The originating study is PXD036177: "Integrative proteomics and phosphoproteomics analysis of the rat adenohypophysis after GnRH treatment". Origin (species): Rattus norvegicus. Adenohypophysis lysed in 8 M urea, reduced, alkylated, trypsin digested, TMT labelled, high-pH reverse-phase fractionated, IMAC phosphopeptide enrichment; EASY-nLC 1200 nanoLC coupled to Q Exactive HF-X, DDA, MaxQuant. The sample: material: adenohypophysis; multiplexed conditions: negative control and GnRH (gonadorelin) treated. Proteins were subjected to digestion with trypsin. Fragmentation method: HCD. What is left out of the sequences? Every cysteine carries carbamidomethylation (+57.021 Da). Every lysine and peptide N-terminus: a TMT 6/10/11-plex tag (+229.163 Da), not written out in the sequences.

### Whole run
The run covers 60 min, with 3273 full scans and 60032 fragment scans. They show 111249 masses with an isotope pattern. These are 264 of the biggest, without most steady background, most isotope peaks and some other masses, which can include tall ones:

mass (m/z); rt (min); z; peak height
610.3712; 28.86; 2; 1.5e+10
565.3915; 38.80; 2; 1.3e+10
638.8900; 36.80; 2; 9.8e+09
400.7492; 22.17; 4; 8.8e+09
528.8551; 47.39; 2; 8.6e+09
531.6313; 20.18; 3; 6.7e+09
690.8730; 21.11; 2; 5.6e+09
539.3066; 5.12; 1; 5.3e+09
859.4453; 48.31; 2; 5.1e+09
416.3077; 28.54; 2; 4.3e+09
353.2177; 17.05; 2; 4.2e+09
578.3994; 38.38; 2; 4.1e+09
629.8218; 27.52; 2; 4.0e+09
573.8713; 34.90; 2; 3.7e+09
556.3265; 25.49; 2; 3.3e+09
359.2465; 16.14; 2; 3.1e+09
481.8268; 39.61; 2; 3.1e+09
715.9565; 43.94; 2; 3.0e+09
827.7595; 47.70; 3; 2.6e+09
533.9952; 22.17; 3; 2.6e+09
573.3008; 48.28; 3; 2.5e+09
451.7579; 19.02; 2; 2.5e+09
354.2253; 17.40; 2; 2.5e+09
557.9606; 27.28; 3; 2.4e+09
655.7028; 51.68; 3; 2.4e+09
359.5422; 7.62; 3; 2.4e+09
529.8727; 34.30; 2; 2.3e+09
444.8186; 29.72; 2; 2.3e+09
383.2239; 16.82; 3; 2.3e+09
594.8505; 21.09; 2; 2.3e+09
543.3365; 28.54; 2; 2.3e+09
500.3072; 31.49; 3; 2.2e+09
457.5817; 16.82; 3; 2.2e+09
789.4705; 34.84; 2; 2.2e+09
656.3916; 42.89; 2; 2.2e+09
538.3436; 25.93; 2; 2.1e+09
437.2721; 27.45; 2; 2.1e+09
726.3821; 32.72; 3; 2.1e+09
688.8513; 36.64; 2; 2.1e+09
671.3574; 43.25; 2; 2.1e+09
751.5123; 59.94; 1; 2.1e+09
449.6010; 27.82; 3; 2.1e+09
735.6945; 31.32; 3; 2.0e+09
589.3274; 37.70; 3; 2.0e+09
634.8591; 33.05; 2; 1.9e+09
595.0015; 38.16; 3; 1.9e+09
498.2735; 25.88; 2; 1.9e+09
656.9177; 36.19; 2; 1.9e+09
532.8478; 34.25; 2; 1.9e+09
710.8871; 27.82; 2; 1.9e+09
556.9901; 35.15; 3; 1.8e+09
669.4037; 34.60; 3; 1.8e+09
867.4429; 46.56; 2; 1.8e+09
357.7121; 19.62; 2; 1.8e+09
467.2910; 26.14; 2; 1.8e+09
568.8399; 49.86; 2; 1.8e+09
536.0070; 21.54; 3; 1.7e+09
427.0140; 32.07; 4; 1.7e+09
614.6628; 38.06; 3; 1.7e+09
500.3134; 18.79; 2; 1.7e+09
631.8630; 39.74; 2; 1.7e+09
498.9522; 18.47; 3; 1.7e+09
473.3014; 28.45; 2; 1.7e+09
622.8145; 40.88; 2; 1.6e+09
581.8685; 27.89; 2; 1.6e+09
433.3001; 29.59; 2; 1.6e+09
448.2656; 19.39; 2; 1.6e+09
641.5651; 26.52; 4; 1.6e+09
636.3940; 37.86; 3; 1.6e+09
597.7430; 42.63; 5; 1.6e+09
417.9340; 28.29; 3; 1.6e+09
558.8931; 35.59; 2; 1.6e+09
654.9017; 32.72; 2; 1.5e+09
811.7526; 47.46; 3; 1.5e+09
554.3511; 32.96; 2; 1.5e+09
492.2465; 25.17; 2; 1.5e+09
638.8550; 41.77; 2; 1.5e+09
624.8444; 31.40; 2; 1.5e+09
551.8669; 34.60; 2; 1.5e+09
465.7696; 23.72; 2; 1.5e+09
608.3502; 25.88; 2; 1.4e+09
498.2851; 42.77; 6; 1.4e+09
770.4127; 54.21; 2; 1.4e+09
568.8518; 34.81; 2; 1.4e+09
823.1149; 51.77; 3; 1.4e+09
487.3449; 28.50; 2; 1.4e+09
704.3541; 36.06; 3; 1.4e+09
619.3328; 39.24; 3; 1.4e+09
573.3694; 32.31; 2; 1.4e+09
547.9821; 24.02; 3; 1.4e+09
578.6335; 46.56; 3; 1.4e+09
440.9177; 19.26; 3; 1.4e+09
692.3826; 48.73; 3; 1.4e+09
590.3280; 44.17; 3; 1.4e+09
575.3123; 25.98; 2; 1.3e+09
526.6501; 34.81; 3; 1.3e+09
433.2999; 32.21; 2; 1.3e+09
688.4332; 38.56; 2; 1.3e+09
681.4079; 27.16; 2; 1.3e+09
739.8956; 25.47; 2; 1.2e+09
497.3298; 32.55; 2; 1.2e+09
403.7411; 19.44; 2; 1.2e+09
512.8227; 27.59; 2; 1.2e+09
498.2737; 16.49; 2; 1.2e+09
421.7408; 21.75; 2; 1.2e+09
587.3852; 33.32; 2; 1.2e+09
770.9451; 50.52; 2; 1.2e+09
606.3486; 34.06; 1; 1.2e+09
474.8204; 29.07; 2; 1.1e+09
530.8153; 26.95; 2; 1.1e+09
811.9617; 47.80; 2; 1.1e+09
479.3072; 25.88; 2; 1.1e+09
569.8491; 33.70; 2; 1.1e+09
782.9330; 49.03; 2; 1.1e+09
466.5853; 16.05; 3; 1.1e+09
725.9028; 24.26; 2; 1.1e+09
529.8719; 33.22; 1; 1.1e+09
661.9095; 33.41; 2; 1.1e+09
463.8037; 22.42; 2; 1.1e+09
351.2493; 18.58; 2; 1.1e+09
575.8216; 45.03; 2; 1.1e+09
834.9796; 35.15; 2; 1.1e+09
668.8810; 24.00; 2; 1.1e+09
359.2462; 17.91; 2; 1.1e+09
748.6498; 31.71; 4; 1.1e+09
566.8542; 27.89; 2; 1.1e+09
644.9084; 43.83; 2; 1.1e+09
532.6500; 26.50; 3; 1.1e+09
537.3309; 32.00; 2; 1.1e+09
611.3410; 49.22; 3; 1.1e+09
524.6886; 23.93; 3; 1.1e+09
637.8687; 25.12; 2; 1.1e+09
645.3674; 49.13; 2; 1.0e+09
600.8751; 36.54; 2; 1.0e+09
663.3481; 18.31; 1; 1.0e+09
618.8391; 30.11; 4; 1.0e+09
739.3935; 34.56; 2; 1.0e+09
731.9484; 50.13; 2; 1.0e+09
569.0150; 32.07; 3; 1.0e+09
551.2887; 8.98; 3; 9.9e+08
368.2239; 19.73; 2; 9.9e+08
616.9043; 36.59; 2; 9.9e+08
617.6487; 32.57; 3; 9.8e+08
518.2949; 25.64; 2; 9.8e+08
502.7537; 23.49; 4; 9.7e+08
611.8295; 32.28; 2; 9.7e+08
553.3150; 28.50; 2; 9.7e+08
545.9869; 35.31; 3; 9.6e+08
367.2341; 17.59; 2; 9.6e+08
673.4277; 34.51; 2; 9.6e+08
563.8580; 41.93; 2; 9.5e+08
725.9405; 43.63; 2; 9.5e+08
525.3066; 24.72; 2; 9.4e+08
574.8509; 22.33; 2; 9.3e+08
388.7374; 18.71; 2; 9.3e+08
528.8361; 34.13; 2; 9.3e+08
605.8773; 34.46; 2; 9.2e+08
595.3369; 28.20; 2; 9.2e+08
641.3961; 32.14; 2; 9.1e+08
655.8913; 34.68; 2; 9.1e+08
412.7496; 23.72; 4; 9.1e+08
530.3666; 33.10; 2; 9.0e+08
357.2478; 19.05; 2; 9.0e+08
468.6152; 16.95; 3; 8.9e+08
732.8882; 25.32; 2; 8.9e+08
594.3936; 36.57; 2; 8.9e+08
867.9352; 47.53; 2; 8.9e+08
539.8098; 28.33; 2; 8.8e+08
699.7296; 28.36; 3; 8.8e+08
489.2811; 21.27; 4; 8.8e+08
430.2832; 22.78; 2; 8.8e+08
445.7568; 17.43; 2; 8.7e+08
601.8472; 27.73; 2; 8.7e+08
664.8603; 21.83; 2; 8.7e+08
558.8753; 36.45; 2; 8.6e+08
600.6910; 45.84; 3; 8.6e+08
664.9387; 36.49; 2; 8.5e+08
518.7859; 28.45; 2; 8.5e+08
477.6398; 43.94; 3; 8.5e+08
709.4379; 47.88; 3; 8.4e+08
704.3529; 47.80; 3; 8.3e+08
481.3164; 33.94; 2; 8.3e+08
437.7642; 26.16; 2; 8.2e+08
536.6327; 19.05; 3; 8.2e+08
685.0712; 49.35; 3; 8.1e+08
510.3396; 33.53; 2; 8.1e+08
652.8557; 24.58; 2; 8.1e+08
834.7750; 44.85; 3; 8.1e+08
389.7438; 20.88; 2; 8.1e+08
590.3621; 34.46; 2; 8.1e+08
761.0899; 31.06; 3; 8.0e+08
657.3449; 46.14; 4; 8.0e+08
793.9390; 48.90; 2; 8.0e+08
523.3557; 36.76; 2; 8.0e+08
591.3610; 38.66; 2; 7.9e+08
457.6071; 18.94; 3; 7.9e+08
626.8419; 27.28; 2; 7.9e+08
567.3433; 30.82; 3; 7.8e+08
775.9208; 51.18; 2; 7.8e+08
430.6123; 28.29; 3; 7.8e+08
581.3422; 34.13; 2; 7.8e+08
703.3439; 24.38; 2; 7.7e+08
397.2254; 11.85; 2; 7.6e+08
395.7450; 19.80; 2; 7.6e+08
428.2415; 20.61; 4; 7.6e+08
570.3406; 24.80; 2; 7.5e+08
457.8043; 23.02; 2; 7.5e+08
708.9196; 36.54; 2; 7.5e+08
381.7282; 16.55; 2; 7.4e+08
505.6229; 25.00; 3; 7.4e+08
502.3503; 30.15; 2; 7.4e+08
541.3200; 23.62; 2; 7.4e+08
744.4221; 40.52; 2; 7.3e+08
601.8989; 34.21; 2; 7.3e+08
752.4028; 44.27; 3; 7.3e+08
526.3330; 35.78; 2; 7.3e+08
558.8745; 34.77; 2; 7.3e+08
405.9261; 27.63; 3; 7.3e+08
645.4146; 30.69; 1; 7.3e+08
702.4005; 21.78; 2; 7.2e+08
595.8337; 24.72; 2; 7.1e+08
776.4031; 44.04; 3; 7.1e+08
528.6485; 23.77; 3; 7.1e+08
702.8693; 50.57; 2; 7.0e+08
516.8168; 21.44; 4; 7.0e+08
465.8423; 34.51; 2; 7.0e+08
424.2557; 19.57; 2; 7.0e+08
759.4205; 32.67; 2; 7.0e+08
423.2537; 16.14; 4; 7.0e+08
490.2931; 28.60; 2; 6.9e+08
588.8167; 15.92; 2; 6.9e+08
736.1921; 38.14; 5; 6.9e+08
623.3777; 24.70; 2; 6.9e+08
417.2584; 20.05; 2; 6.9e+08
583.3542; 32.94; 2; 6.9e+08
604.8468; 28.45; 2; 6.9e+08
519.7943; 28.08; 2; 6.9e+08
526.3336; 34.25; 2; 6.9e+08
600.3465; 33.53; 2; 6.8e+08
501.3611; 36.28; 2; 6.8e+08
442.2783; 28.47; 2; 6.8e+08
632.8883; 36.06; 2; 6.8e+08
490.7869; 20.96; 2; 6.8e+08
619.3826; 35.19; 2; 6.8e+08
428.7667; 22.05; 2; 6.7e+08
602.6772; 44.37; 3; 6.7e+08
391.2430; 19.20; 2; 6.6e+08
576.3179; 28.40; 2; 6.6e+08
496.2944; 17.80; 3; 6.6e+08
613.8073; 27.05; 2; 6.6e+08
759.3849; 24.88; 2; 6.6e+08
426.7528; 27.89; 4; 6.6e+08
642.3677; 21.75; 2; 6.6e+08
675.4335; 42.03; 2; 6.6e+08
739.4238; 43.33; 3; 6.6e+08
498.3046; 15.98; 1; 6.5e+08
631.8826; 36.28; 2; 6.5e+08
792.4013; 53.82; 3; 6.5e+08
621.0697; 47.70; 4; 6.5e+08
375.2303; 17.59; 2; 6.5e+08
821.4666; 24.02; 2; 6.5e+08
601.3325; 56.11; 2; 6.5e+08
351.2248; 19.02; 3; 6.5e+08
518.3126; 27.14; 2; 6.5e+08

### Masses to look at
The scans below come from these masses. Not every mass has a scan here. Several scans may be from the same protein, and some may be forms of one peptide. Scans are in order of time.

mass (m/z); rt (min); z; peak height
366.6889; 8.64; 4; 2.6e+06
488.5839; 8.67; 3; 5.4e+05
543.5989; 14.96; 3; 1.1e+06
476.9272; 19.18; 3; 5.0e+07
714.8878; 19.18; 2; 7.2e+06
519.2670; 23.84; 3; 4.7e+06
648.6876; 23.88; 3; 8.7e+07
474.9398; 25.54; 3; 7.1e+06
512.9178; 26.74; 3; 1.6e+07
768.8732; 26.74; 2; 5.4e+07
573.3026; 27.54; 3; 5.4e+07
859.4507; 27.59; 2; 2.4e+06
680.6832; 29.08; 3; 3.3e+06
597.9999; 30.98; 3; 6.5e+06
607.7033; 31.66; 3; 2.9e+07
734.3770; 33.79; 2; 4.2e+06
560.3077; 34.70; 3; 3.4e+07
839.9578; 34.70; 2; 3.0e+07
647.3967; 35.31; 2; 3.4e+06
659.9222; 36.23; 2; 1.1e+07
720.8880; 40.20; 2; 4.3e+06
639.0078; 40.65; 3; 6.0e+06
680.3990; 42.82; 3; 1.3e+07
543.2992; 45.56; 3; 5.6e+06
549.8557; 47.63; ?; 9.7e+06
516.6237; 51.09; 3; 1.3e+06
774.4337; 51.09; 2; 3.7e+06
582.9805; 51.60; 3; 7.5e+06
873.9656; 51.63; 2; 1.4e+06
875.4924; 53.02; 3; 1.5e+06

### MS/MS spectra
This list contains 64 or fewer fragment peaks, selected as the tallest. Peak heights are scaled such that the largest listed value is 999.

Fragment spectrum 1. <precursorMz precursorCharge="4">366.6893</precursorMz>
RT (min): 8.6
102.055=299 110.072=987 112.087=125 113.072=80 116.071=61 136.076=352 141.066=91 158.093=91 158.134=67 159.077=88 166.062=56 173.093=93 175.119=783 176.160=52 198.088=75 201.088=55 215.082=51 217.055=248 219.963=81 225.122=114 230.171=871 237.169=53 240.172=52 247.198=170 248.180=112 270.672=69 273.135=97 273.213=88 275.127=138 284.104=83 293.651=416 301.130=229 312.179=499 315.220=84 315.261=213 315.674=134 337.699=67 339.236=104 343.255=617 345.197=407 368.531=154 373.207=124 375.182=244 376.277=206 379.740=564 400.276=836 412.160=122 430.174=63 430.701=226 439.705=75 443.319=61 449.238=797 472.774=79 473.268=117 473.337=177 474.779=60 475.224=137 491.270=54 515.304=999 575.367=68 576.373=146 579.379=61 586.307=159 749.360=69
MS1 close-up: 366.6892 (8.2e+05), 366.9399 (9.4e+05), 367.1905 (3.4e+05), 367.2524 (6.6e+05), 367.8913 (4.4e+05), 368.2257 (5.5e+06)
Ion assignments:
| m/z | ion |
|---|---|
| 102.055 | imm E |
| 110.072 | imm H |
| 112.087 | imm R-NH3 |
| 136.076 | imm Y |
| 158.093 | y1-NH3+ |
| 173.093 | int. AE-CO |
| 175.119 | y1+ |
| 201.088 | int. AE |
| 225.122 | y3++ |
| 230.171 | cleaved tag |
| 273.135 | int. YH-CO |
| 275.127 | int. HH |
| 293.651 | y4++ |
| 301.130 | int. YH |
| 312.179 | y2+ |
| 315.261 | a1+ |
| 343.255 | b1+ |
| 375.182 | y5++ |
| 400.276 | b2+ |
| 412.160 | int. EYH-H2O |
| 430.174 | int. EYH |
| 430.701 | y6-H2O++ |
| 439.705 | y6++ |
| 449.238 | y3+ |
| 475.224 | y7++ |
| 515.304 | b3+ |
| 749.360 | y5+ |
Putative peptide: LGDAEYHHHR
Confidence: almost certain, 99%

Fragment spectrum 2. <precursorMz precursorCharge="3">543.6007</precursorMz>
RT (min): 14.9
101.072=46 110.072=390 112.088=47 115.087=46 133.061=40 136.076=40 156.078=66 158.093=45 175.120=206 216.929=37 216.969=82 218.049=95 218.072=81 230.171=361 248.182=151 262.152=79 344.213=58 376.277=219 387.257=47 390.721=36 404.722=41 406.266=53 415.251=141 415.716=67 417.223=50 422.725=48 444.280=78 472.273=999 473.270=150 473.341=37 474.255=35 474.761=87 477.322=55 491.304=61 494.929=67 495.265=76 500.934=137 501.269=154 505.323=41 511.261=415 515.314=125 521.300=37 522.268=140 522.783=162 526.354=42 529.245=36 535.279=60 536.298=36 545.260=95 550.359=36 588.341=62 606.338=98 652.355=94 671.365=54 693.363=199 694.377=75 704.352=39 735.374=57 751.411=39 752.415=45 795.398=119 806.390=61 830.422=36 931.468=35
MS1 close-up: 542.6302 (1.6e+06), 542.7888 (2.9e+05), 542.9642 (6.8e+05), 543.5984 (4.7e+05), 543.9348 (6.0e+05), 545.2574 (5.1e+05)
Ion assignments:
| m/z | ion |
|---|---|
| 101.072 | imm Q |
| 110.072 | imm H |
| 230.171 | cleaved tag |
| 376.277 | y1+ |
| 415.716 | y5++ |
| 491.304 | y2+ |
| 522.268 | p-CH4SO+++ |
| 606.338 | y3+ |
| 693.363 | y4+ |
| 735.374 | b4-CH4SO+ |
| 830.422 | y5+ |
Putative peptide: M(+15.99)FQM(+15.99)HSDDK
Confidence: highly likely, 95%

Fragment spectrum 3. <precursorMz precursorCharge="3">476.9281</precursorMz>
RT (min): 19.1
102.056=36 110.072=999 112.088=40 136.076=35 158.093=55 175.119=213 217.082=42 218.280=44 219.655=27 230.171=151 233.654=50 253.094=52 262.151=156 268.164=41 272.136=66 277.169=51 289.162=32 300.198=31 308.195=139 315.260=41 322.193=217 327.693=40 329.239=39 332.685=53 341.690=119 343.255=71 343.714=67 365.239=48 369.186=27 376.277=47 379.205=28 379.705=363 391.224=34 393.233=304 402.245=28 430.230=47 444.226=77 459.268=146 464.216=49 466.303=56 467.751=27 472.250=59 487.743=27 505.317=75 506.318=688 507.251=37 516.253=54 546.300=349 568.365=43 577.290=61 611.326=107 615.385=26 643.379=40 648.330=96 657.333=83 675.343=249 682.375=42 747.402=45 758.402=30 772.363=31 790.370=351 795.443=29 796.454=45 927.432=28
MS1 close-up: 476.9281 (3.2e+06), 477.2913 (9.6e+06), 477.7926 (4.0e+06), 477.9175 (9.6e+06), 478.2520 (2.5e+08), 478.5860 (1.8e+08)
Ion assignments:
| m/z | ion |
|---|---|
| 102.056 | imm E |
| 110.072 | imm H |
| 112.088 | imm R-NH3 |
| 158.093 | y1-NH3+ |
| 175.119 | y1+ |
| 230.171 | cleaved tag |
| 233.654 | b2++ |
| 262.151 | y2+ |
| 268.164 | b3-H2O++ |
| 277.169 | b3++ |
| 329.239 | b1+ |
| 332.685 | b4-H2O++ |
| 341.690 | b4++ |
| 391.224 | b5++ |
| 466.303 | b2+ |
| 472.250 | y4-H2O+ |
| 577.290 | y5+ |
| 648.330 | y6+ |
| 682.375 | b4+ |
| 747.402 | y7+ |
Putative peptide: VHSEVASLDSR
Confidence: almost certain, 99%

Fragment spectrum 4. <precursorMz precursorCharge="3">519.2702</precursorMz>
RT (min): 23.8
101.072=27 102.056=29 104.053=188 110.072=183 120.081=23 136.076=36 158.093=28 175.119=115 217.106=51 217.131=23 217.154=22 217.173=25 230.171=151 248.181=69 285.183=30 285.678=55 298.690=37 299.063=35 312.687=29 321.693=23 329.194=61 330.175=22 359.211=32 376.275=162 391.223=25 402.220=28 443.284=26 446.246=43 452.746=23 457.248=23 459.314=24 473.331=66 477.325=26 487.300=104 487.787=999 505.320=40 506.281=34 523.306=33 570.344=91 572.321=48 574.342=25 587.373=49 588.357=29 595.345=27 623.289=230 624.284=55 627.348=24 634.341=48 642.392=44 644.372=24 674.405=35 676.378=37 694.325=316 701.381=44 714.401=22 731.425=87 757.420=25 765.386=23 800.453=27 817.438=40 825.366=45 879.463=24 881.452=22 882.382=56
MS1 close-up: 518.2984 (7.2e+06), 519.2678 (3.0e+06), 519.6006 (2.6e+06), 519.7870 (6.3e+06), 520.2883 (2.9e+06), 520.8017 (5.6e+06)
Ion assignments:
| m/z | ion |
|---|---|
| 101.072 | imm Q |
| 104.053 | imm M |
| 136.076 | imm Y |
| 230.171 | cleaved tag |
| 285.183 | y3-H2O++ |
| 285.678 | y3-NH3++ |
| 329.194 | y4-NH3++ |
| 376.275 | y1+ |
| 459.314 | y2+ |
| 570.344 | y3-NH3+ |
| 587.373 | y3+ |
| 623.289 | b3+ |
| 674.405 | y4+ |
| 694.325 | b4+ |
| 714.401 | y5-NH3+ |
| 731.425 | y5+ |
| 825.366 | b5+ |
| 882.382 | b6+ |
Putative peptide: DYDAMGSQT(-18.01)K
Confidence: about even, 50%
Not ruled out: DYDAMGS(-18.01)QTK (less likely, 35%)
The site of the modification is ambiguous.

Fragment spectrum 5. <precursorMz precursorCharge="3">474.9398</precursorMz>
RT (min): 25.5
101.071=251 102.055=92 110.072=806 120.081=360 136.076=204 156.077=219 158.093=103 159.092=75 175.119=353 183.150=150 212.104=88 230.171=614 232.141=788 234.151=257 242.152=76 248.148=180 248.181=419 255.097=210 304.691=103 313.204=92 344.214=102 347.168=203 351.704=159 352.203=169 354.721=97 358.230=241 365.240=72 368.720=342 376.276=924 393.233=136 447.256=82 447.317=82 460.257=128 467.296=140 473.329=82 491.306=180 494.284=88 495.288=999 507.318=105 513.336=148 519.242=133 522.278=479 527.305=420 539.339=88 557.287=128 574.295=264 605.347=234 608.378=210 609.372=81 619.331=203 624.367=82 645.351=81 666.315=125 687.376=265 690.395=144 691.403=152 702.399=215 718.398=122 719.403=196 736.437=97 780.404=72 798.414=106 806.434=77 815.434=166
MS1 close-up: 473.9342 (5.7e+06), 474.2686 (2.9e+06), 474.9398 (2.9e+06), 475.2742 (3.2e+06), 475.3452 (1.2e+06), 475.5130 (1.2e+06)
Ion assignments:
| m/z | ion |
|---|---|
| 101.071 | imm Q |
| 110.072 | imm H |
| 158.093 | y1-NH3+ |
| 175.119 | y1+ |
| 230.171 | cleaved tag |
| 232.141 | y2+ |
| 242.152 | int. IQ |
| 248.148 | b2++ |
| 304.691 | b3++ |
| 347.168 | y3+ |
| 358.230 | b1+ |
| 368.720 | b4++ |
| 460.257 | y4+ |
| 467.296 | a2+ |
| 495.288 | b2+ |
| 574.295 | y5+ |
| 608.378 | b3+ |
| 687.376 | y6+ |
| 719.403 | b4-NH3+ |
| 736.437 | b4+ |
| 798.414 | y7-NH3+ |
| 815.434 | y7+ |
Putative peptide: QHIQINLN(+0.98)GR
Confidence: almost certain, 99%

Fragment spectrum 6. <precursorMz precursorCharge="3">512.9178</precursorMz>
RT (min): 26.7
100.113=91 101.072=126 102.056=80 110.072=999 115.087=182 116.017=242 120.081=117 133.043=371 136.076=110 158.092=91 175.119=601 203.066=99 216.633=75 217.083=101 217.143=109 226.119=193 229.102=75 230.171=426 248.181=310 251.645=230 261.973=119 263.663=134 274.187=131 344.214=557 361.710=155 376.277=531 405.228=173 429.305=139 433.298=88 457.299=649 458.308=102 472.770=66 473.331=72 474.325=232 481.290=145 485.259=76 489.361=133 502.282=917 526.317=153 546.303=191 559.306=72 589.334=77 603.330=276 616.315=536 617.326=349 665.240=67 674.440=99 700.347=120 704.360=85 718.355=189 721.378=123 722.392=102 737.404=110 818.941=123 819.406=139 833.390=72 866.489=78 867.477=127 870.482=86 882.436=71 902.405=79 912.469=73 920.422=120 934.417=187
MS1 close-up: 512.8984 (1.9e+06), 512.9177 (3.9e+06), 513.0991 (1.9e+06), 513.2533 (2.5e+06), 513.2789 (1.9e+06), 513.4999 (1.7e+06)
Ion assignments:
| m/z | ion |
|---|---|
| 133.043 | imm C(cam) |
| 158.092 | y1-NH3+ |
| 175.119 | y1+ |
| 203.066 | int. SD |
| 217.083 | int. DT |
| 229.102 | int. PM |
| 230.171 | cleaved tag |
| 251.645 | y4++ |
| 274.187 | y2+ |
| 344.214 | b1+ |
| 405.228 | y3+ |
| 429.305 | a2+ |
| 457.299 | b2+ |
| 485.259 | y4-NH3+ |
| 502.282 | y4+ |
| 589.334 | a3+ |
| 603.330 | y5+ |
| 617.326 | b3+ |
| 700.347 | y6-H2O+ |
| 704.360 | b4+ |
| 718.355 | y6+ |
| 833.390 | y7+ |
| 902.405 | y8-H2O+ |
| 920.422 | y8+ |
| 934.417 | b6+ |
Putative peptide: NLCSDDTPMVR
Confidence: almost certain, 99%

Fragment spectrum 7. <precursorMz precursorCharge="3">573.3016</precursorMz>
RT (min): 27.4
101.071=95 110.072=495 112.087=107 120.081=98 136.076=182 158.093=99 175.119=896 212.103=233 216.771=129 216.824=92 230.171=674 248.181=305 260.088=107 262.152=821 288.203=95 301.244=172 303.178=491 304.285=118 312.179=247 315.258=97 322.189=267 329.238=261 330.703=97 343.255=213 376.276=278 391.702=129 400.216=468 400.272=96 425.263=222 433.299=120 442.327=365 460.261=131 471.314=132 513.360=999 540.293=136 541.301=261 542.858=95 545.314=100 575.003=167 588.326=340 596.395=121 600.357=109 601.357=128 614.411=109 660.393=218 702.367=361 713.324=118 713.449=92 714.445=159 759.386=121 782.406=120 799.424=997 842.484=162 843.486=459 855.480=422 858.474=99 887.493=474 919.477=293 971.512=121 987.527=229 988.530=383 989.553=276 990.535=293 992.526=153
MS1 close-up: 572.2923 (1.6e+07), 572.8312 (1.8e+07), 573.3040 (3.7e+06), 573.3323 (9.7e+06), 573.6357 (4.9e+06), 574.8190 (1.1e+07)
Ion assignments:
| m/z | ion |
|---|---|
| 110.072 | imm H |
| 112.087 | imm R-NH3 |
| 136.076 | imm Y |
| 158.093 | y1-NH3+ |
| 175.119 | y1+ |
| 212.103 | int. PN |
| 230.171 | cleaved tag |
| 260.088 | int. SGD |
| 301.244 | a1+ |
| 312.179 | y2+ |
| 329.238 | b1+ |
| 391.702 | y6-NH3++ |
| 400.216 | y6++ |
| 425.263 | y3+ |
| 442.327 | b2+ |
| 513.360 | b3+ |
| 588.326 | y4+ |
| 596.395 | b4-CH4SO+ |
| 660.393 | b4+ |
| 702.367 | y5+ |
| 782.406 | y6-NH3+ |
| 799.424 | y6+ |
| 855.480 | b7-CH4SO+ |
| 919.477 | b7+ |
Putative peptide: VLAM(+15.99)SGDPNYLHR
Confidence: almost certain, 99%

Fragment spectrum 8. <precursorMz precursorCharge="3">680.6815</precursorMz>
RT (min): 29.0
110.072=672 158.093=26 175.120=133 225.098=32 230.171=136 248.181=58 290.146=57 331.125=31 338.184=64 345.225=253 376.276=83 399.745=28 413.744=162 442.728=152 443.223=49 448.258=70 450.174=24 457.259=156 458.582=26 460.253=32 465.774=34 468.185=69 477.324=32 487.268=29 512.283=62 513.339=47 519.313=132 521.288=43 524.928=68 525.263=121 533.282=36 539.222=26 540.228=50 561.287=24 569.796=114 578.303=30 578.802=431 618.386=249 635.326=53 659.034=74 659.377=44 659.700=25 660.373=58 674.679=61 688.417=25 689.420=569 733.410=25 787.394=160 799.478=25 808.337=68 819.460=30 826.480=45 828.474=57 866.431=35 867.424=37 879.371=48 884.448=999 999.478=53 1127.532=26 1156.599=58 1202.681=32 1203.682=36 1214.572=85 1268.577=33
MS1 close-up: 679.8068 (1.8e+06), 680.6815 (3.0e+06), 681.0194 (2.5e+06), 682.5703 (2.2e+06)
Ion assignments:
| m/z | ion |
|---|---|
| 110.072 | imm H |
| 158.093 | y1-NH3+ |
| 175.120 | y1+ |
| 225.098 | int. HS |
| 230.171 | cleaved tag |
| 331.125 | int. SQD |
| 345.225 | y3+ |
| 413.744 | b6++ |
| 442.728 | y8++ |
| 443.223 | y4-NH3+ |
| 448.258 | b7-H2O++ |
| 457.259 | b7++ |
| 460.253 | y4+ |
| 468.185 | int. HSQD |
| 512.283 | b8-H2O++ |
| 519.313 | b3+ |
| 521.288 | b8++ |
| 540.228 | int. PPTED |
| 569.796 | b9-H2O++ |
| 578.802 | b9++ |
| 618.386 | b4+ |
| 674.679 | p-H2O+++ |
| 689.420 | b5+ |
| 787.394 | y7+ |
| 826.480 | b6+ |
| 866.431 | y8-H2O+ |
| 867.424 | y8-NH3+ |
| 884.448 | y8+ |
| 999.478 | y9+ |
| 1127.532 | y10+ |
| 1156.599 | b9+ |
| 1214.572 | y11+ |
Putative peptide: FAAVAHSQDPPTEDGLR
Confidence: almost certain, 99%

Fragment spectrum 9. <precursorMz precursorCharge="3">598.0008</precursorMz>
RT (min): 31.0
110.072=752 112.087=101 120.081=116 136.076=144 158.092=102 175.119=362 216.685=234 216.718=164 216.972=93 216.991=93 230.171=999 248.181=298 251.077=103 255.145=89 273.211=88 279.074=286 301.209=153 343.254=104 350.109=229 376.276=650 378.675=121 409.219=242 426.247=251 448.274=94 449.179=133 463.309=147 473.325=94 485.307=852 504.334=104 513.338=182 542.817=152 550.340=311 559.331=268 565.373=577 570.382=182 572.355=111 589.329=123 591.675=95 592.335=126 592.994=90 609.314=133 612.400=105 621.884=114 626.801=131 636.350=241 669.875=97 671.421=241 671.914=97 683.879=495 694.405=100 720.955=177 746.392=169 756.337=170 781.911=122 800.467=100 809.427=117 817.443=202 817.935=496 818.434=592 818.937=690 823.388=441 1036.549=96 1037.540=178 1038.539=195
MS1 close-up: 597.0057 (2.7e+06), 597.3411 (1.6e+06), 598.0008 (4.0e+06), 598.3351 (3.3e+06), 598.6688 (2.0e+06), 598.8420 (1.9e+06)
Ion assignments:
| m/z | ion |
|---|---|
| 112.087 | imm R-NH3 |
| 120.081 | imm F |
| 158.092 | y1-NH3+ |
| 175.119 | y1+ |
| 230.171 | cleaved tag |
| 255.145 | y2-NH3+ |
| 273.211 | a1+ |
| 301.209 | b1+ |
| 409.219 | y4-NH3+ |
| 426.247 | y4+ |
| 448.274 | b2+ |
| 485.307 | y7++ |
| 542.817 | y8++ |
| 683.879 | b8++ |
| 746.392 | y11++ |
| 823.388 | b5+ |
Putative peptide: AFMEDSVKPGPR
Confidence: almost certain, 99%

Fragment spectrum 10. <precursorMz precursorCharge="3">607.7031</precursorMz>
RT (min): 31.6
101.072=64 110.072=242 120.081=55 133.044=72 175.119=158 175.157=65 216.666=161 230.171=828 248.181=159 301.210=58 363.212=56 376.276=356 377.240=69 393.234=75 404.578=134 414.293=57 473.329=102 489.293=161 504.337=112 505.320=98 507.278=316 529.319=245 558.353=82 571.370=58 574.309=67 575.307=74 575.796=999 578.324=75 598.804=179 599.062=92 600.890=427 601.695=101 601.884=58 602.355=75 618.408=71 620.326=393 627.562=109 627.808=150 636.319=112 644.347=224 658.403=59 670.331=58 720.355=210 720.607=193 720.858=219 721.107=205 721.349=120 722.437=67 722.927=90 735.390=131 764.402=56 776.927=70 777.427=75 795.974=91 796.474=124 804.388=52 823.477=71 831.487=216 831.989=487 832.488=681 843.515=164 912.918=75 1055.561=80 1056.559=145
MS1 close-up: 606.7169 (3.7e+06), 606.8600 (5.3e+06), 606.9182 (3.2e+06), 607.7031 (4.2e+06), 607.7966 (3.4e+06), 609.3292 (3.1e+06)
Ion assignments:
| m/z | ion |
|---|---|
| 101.072 | imm Q |
| 120.081 | imm F |
| 230.171 | cleaved tag |
| 376.276 | y1+ |
| 377.240 | b1+ |
| 489.293 | b4++ |
| 505.320 | y2+ |
| 600.890 | y6++ |
| 601.695 | p-NH3+++ |
| 618.408 | y3+ |
| 620.326 | b3+ |
| 722.437 | y8++ |
| 843.515 | y5+ |
Putative peptide: FQDKPQLEK selected as M+1
Confidence: almost certain, 99%

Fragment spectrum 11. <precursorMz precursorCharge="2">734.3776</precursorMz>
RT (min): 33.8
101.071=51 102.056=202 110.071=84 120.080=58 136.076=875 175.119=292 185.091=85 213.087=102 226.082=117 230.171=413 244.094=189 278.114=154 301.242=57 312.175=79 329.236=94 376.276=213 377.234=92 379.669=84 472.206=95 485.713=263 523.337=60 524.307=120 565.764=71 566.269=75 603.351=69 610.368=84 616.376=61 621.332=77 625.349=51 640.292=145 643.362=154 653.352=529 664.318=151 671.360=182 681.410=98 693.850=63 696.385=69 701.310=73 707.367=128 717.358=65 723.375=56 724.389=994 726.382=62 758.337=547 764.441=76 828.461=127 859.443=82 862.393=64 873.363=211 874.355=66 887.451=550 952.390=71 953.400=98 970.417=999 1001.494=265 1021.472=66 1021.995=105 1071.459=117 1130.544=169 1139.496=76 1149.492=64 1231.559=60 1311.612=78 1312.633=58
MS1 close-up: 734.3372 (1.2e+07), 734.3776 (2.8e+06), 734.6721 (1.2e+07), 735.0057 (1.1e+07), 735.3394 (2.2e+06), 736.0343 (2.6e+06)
Ion assignments:
| m/z | ion |
|---|---|
| 120.080 | imm F |
| 175.119 | y1+ |
| 230.171 | cleaved tag |
| 301.242 | a1+ |
| 329.236 | b1+ |
| 616.376 | b4+ |
| 640.292 | y5+ |
| 828.461 | b6+ |
| 953.400 | y8+ |
| 1139.496 | y10+ |
Putative peptide: VSVTPDFSACR
Confidence: highly likely, 90%

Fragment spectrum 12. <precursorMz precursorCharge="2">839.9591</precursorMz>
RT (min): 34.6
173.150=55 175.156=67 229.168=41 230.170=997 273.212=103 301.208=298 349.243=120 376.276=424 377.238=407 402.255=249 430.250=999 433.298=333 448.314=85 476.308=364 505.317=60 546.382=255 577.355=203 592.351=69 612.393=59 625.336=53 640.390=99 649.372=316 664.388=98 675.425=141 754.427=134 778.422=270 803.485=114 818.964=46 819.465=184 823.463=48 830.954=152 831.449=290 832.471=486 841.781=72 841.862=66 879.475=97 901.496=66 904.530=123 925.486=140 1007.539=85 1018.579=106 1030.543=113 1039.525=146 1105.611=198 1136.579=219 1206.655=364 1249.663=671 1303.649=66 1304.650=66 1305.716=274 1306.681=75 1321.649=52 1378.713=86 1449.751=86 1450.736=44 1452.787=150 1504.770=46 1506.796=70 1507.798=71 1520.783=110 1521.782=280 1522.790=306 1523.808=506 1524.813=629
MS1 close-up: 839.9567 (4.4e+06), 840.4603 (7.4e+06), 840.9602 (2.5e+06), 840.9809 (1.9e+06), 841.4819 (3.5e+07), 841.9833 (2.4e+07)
Ion assignments:
| m/z | ion |
|---|---|
| 230.170 | cleaved tag |
| 273.212 | a1+ |
| 301.208 | b1+ |
| 376.276 | y1+ |
| 402.255 | a2+ |
| 430.250 | b2+ |
| 505.317 | y2+ |
| 592.351 | y3+ |
| 612.393 | a4+ |
| 625.336 | y9++ |
| 640.390 | b4+ |
| 649.372 | y4+ |
| 754.427 | b5+ |
| 778.422 | y5+ |
| 830.954 | p-H2O++ |
| 831.449 | p-NH3++ |
| 901.496 | b6+ |
| 925.486 | y6+ |
| 1030.543 | b7+ |
| 1039.525 | y7+ |
| 1249.663 | y9+ |
| 1303.649 | b10+ |
| 1304.650 | b10+ iso1 |
| 1378.713 | y10+ |
Putative peptide: AEPLNFEGSEK
Confidence: almost certain, 99%

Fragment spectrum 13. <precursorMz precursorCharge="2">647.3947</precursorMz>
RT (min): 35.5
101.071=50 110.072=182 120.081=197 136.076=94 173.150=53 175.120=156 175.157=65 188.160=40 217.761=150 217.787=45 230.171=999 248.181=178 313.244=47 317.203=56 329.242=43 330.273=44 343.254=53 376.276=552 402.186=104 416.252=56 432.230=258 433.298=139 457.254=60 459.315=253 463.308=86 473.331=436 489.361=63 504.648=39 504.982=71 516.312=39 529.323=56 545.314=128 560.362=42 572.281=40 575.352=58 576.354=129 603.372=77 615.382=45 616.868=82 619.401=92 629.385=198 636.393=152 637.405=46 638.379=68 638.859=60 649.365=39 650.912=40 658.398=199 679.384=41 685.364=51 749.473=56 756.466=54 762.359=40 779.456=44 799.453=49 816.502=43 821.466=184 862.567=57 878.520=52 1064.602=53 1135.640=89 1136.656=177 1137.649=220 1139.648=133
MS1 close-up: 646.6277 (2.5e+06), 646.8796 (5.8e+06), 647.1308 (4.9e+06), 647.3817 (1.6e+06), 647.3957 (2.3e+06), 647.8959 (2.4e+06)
Ion assignments:
| m/z | ion |
|---|---|
| 136.076 | imm Y |
| 230.171 | cleaved tag |
| 317.203 | b1+ |
| 376.276 | y1+ |
| 432.230 | b2+ |
| 473.331 | y2+ |
| 545.314 | b3+ |
| 636.393 | y3+ |
| 658.398 | b4+ |
| 749.473 | y4+ |
| 821.466 | b5+ |
| 862.567 | y5+ |
Putative peptide: SDILYPK
Confidence: almost certain, 99%

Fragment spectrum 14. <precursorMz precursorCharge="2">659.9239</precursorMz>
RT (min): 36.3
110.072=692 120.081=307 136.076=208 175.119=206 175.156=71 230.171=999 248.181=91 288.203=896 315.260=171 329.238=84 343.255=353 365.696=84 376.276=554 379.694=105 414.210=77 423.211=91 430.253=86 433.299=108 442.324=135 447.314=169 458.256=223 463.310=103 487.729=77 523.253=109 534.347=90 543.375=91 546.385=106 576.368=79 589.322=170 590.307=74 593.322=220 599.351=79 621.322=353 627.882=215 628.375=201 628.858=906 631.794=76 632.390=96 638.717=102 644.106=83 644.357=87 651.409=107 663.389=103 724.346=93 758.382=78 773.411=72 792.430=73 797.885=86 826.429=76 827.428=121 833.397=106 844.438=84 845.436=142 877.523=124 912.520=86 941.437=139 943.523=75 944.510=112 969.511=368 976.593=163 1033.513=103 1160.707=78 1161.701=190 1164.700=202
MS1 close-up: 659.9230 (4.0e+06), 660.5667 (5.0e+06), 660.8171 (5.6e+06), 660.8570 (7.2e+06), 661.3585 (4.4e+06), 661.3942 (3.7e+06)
Ion assignments:
| m/z | ion |
|---|---|
| 230.171 | cleaved tag |
| 315.260 | a1+ |
| 343.255 | b1+ |
| 376.276 | y1+ |
| 442.324 | b2+ |
| 463.310 | y2+ |
| 534.347 | y3+ |
| 543.375 | b3+ |
| 651.409 | p-NH3++ |
| 663.389 | y4+ |
| 877.523 | y6+ |
| 976.593 | y7+ |
Putative peptide: IVTIEASK
Confidence: almost certain, 99%

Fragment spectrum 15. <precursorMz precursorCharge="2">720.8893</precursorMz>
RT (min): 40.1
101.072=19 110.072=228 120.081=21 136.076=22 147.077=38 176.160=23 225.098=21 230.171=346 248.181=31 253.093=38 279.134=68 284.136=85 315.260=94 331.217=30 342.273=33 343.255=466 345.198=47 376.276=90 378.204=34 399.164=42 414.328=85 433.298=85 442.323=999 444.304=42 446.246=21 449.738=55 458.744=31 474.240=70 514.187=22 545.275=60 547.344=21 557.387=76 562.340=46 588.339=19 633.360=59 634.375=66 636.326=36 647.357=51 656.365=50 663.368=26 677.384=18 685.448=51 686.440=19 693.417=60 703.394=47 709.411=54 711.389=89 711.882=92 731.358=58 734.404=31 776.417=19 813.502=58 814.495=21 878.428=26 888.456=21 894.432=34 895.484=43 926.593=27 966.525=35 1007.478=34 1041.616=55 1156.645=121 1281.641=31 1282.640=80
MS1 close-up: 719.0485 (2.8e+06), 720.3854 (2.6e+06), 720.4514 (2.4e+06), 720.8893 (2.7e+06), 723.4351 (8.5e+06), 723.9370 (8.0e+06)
Ion assignments:
| m/z | ion |
|---|---|
| 120.081 | imm F |
| 230.171 | cleaved tag |
| 345.198 | b1+ |
| 376.276 | y1+ |
| 433.298 | y2+ |
| 446.246 | a2+ |
| 474.240 | b2+ |
| 545.275 | b3+ |
| 562.340 | y3+ |
| 709.411 | y4+ |
| 731.358 | b4+ |
| 878.428 | b5+ |
| 895.484 | y5+ |
| 966.525 | y6+ |
| 1007.478 | b6+ |
Putative peptide: DEAWFEGK selected as M+1
Confidence: highly likely, 90%

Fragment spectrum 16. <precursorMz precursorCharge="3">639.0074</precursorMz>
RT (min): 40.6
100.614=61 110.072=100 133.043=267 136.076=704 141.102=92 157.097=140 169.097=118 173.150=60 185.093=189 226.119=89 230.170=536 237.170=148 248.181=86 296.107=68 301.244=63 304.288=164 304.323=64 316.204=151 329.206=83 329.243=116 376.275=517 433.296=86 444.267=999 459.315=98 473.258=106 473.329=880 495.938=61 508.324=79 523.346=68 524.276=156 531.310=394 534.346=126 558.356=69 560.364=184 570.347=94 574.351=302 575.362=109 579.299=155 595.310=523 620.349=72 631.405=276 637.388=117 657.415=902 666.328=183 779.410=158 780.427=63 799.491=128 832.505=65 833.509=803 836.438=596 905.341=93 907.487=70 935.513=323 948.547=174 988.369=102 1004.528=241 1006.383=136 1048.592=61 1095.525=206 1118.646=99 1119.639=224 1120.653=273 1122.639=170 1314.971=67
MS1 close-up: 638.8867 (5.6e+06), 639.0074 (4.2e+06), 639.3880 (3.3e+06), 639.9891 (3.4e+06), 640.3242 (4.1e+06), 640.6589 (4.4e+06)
Ion assignments:
| m/z | ion |
|---|---|
| 133.043 | imm C(cam) |
| 136.076 | imm Y |
| 230.170 | cleaved tag |
| 237.170 | y2++ |
| 329.206 | y4++ |
| 376.275 | y1+ |
| 473.329 | y2+ |
| 560.364 | y3+ |
| 579.299 | b3+ |
| 657.415 | y4+ |
| 666.328 | b4+ |
| 779.410 | b5+ |
| 836.438 | b6+ |
| 935.513 | b7+ |
| 1095.525 | b8+ |
Putative peptide: AYDSLGVCYPSPK
Confidence: almost certain, 99%

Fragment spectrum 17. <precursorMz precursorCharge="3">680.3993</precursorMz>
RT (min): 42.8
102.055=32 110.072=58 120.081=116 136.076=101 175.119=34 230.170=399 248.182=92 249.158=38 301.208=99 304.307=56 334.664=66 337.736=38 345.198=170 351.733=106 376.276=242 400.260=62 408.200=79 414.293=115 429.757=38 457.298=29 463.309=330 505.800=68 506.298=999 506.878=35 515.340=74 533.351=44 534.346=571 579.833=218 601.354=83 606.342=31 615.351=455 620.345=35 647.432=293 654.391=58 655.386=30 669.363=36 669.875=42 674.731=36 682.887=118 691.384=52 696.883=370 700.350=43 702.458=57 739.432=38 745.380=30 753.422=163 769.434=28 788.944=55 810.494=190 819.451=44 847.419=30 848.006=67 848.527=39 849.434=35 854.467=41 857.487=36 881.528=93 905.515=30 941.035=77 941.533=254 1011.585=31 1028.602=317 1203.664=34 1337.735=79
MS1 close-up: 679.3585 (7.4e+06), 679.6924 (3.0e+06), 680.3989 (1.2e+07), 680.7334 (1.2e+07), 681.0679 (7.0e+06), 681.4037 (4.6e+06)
Ion assignments:
| m/z | ion |
|---|---|
| 120.081 | imm F |
| 136.076 | imm Y |
| 230.170 | cleaved tag |
| 345.198 | b1+ |
| 351.733 | b2++ |
| 376.276 | y1+ |
| 400.260 | b3++ |
| 463.309 | y2+ |
| 505.800 | y7-H2O++ |
| 506.298 | b5++ |
| 534.346 | y3+ |
| 579.833 | b6++ |
| 606.342 | b7-H2O++ |
| 615.351 | b7++ |
| 647.432 | y4+ |
| 669.363 | y10++ |
| 674.731 | p-NH3+++ |
| 696.883 | b8++ |
| 702.458 | b2+ |
| 753.422 | b9++ |
| 788.944 | b10++ |
| 810.494 | y5+ |
| 848.006 | y11++ |
| 881.528 | y6+ |
| 1011.585 | b5+ |
| 1028.602 | y7+ |
| 1337.735 | y10+ |
Putative peptide: DKPPDFAYLASK
Confidence: almost certain, 99%

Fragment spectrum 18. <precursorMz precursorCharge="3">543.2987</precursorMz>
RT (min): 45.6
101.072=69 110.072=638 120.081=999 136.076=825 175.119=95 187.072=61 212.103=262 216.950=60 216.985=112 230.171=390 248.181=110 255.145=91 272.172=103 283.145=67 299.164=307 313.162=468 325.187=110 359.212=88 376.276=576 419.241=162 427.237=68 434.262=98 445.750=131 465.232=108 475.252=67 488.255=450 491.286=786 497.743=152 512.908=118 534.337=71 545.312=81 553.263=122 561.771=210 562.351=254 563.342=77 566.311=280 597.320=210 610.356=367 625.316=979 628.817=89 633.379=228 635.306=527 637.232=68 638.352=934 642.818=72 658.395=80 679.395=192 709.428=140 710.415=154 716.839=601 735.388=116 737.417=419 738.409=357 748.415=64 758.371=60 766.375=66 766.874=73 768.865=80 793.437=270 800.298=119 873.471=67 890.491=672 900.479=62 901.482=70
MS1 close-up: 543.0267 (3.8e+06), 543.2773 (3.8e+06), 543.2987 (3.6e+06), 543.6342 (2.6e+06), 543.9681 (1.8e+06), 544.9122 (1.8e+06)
Ion assignments:
| m/z | ion |
|---|---|
| 110.072 | imm H |
| 120.081 | imm F |
| 175.119 | y1+ |
| 230.171 | cleaved tag |
| 255.145 | y2-NH3+ |
| 272.172 | y2+ |
| 313.162 | b3++ |
| 325.187 | int. LPN |
| 359.212 | b1+ |
| 419.241 | y3+ |
| 445.750 | y7++ |
| 475.252 | b6++ |
| 488.255 | b2+ |
| 566.311 | y4+ |
| 597.320 | a3+ |
| 625.316 | b3+ |
| 679.395 | y5+ |
| 793.437 | y6+ |
| 873.471 | y7-NH3+ |
| 890.491 | y7+ |
Putative peptide: EEHLPNLFFPR
Confidence: almost certain, 99%

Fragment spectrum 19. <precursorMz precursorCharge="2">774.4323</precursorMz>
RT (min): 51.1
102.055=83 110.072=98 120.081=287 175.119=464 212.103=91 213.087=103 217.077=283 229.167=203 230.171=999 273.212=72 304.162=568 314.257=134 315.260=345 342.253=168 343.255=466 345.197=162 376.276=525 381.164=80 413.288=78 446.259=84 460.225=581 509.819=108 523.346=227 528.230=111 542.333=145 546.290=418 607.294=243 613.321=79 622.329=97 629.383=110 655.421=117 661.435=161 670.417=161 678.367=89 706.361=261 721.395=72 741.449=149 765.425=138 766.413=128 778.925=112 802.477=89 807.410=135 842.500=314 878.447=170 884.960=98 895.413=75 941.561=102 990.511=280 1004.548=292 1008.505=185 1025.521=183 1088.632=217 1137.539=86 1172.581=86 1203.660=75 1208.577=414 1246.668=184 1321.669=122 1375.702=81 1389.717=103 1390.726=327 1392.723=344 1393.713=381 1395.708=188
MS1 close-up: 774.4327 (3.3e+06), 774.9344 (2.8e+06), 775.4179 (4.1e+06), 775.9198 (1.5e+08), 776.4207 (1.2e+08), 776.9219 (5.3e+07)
Ion assignments:
| m/z | ion |
|---|---|
| 120.081 | imm F |
| 230.171 | cleaved tag |
| 345.197 | b1+ |
| 376.276 | y1+ |
| 460.225 | b2+ |
| 523.346 | y2+ |
| 607.294 | b3+ |
| 670.417 | y3+ |
| 678.367 | a4+ |
| 706.361 | b4+ |
| 741.449 | y4+ |
| 765.425 | p-H2O++ |
| 807.410 | b5+ |
| 842.500 | y5+ |
| 878.447 | b6+ |
| 941.561 | y6+ |
| 1025.521 | b7+ |
| 1088.632 | y7+ |
| 1172.581 | b8+ |
| 1203.660 | y8+ |
Putative peptide: DDFVTAFFK
Confidence: almost certain, 99%

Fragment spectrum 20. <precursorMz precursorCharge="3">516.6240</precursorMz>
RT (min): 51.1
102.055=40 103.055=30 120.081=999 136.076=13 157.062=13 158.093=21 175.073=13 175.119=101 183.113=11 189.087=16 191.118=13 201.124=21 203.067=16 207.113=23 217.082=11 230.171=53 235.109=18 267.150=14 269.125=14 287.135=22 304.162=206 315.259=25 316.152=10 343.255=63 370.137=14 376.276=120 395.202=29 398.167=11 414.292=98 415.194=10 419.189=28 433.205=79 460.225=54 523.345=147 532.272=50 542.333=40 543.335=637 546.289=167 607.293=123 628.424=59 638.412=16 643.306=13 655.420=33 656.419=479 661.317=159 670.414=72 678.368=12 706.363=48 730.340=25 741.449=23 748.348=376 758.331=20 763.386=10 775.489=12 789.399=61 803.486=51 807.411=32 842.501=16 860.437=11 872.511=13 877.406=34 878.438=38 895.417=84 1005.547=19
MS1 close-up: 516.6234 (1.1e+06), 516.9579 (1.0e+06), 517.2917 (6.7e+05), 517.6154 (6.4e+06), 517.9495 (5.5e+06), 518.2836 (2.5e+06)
The same neutral mass as scan 19, at another charge and at about the same time. The peaks in common include that scan's b3+, b4+, b5+, y1+, y2+, y3+, y4+ and y5+.
Ion assignments:
| m/z | ion |
|---|---|
| 120.081 | imm F |
| 230.171 | cleaved tag |
| 376.276 | y1+ |
| 460.225 | b2+ |
| 523.345 | y2+ |
| 607.293 | b3+ |
| 670.414 | y3+ |
| 678.368 | a4+ |
| 706.363 | b4+ |
| 741.449 | y4+ |
| 789.399 | b5-H2O+ |
| 807.411 | b5+ |
| 842.501 | y5+ |
| 860.437 | b6-H2O+ |
Putative peptide: DDFVTAFFK
Confidence: almost certain, 99%

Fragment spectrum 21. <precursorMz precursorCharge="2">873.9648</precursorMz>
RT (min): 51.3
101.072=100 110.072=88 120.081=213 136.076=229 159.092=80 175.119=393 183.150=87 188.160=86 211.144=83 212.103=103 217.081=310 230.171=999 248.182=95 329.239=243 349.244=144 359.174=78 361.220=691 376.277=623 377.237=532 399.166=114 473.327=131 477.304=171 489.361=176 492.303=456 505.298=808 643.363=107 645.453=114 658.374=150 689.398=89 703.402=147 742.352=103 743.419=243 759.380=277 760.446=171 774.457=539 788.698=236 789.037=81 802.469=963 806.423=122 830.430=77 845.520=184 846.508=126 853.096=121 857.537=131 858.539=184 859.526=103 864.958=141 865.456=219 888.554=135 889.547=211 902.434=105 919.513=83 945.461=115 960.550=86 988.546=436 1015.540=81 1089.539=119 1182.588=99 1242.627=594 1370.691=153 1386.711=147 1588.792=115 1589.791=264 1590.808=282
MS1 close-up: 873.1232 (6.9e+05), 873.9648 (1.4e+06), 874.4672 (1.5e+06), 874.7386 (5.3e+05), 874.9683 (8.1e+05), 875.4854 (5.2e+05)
Ion assignments:
| m/z | ion |
|---|---|
| 101.072 | imm Q |
| 120.081 | imm F |
| 159.092 | imm W |
| 175.119 | y1+ |
| 230.171 | cleaved tag |
| 349.244 | a1+ |
| 361.220 | y3+ |
| 377.237 | b1+ |
| 399.166 | int. PWD |
| 477.304 | a2+ |
| 505.298 | b2+ |
| 742.352 | y6-NH3+ |
| 759.380 | y6+ |
| 802.469 | b5+ |
| 864.958 | p-H2O++ |
| 865.456 | p-NH3++ |
| 945.461 | y7+ |
| 960.550 | a6+ |
| 988.546 | b6+ |
| 1242.627 | y10+ |
| 1370.691 | y11+ |
| 1386.711 | b9+ |
Putative peptide: FQPSLWPWDSVR
Confidence: almost certain, 99%

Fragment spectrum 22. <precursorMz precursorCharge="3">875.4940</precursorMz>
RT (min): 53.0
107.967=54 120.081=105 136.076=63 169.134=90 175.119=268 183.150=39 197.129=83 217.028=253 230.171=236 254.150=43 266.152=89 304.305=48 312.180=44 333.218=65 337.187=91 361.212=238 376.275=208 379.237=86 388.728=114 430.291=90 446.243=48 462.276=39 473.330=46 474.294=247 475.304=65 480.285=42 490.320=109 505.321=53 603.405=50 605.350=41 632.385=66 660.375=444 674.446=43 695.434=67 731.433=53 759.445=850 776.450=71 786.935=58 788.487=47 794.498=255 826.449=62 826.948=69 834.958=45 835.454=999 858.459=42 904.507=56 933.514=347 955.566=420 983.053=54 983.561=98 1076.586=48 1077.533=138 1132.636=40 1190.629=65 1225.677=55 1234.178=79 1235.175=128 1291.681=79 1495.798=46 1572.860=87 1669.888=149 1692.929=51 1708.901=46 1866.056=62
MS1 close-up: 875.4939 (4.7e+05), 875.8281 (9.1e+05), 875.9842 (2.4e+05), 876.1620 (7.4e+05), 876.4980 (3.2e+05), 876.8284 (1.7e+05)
Ion assignments:
| m/z | ion |
|---|---|
| 169.134 | int. VP-CO |
| 175.119 | y1+ |
| 197.129 | int. VP |
| 230.171 | cleaved tag |
| 266.152 | int. PPA |
| 333.218 | a1+ |
| 361.212 | b1+ |
| 379.237 | int. PPAL |
| 388.728 | y4++ |
| 446.243 | y5++ |
| 474.294 | b2+ |
| 480.285 | int. PPALT |
| 632.385 | a3+ |
| 660.375 | b3+ |
| 759.445 | b4+ |
| 776.450 | y4+ |
| 786.935 | y12++ |
| 826.449 | y13-H2O++ |
| 826.948 | y13-NH3++ |
| 835.454 | y13++ |
| 933.514 | y15++ |
| 955.566 | b6+ |
| 983.053 | y16++ |
| 983.561 | y16++ iso1 |
| 1077.533 | y7+ |
| 1132.636 | y18++ |
| 1190.629 | y8+ |
| 1225.677 | b18++ |
| 1291.681 | y9+ |
| 1572.860 | y12+ |
| 1669.888 | y13+ |
Putative peptide: MLWVPVPPALTLGEDEKDR
Confidence: almost certain, 99%

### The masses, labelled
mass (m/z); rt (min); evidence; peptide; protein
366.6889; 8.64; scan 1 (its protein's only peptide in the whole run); LGDAEYHHHR; Jade3 (rests on one peptide)
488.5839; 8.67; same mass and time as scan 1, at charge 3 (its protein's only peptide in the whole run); LGDAEYHHHR; Jade3 (rests on one peptide)
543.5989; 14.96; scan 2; M(+15.99)FQM(+15.99)HSDDK; Acot9
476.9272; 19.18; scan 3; VHSEVASLDSR; Acot9
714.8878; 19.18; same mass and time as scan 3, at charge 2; VHSEVASLDSR; Acot9
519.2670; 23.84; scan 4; DYDAMGSQT(-18.01)K (site uncertain); Ruvbl2
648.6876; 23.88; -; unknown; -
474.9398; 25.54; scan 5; QHIQINLN(+0.98)GR; Mettl16
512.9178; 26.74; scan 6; NLCSDDTPMVR; Ppp2r1a
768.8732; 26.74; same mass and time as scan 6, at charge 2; NLCSDDTPMVR; Ppp2r1a
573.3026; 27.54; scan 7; VLAM(+15.99)SGDPNYLHR; Ppp2r1a
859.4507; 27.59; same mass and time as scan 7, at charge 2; VLAM(+15.99)SGDPNYLHR; Ppp2r1a
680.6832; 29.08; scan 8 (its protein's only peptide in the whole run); FAAVAHSQDPPTEDGLR; Mfsd10 (rests on one peptide)
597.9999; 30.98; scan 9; AFMEDSVKPGPR; Olfml1
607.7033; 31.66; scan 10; FQDKPQLEK selected as M+1; Hexb
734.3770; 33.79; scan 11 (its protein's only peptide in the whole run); VSVTPDFSACR; Rbfa (rests on one peptide)
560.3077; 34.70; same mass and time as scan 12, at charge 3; AEPLNFEGSEK; Hexb
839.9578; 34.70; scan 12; AEPLNFEGSEK; Hexb
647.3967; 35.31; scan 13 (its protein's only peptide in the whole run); SDILYPK; Polr3e (rests on one peptide)
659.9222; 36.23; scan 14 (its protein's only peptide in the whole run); IVTIEASK; Rad17 (rests on one peptide)
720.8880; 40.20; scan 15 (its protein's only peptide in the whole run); DEAWFEGK selected as M+1; Qng1 (rests on one peptide)
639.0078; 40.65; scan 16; AYDSLGVCYPSPK; Cfap300
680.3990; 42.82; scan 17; DKPPDFAYLASK; Mettl16
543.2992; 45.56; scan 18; EEHLPNLFFPR; Olfml1
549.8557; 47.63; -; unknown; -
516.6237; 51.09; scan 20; DDFVTAFFK; Cfap300
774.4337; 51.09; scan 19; DDFVTAFFK; Cfap300
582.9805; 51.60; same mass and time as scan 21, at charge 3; FQPSLWPWDSVR; Med17
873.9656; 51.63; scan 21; FQPSLWPWDSVR; Med17
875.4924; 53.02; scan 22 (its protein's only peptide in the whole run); MLWVPVPPALTLGEDEKDR; Pgghg (rests on one peptide)

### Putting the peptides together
- Scans 2 and 3: 2 peptides of Acyl-CoA thioesterase 9 (Acot9, Q5U2X8). These scans cover residues 184-192 and 373-383 of its 439 residues.
- Scans 5 and 17: 2 peptides of U6 small nuclear RNA (adenine-(43)-N(6))-methyltransferase (Mettl16, D3Z9M1). These scans cover residues 15-26 and 32-41 of its 553 residues.
- Scans 6 and 7: 2 peptides of Protein phosphatase 2 scaffold subunit A alpha (Ppp2r1a, A0ABK0M661). These scans cover residues 172-182 and 486-498 of its 593 residues.
- Scans 9 and 18: 2 peptides of Olfactomedin-like protein 1 (Olfml1, Q66H86). These scans cover residues 194-205 and 353-363 of its 402 residues.
- Scans 10 and 12: 2 peptides of Beta-hexosaminidase subunit beta (Hexb, Q6AXR4). These scans cover residues 96-104 and 444-454 of its 537 residues.
- Scans 16, 19 and 20: 2 peptides of Cilia- and flagella-associated protein 300 (Cfap300, Q68FQ4). These scans cover residues 60-68 and 224-236 of its 267 residues.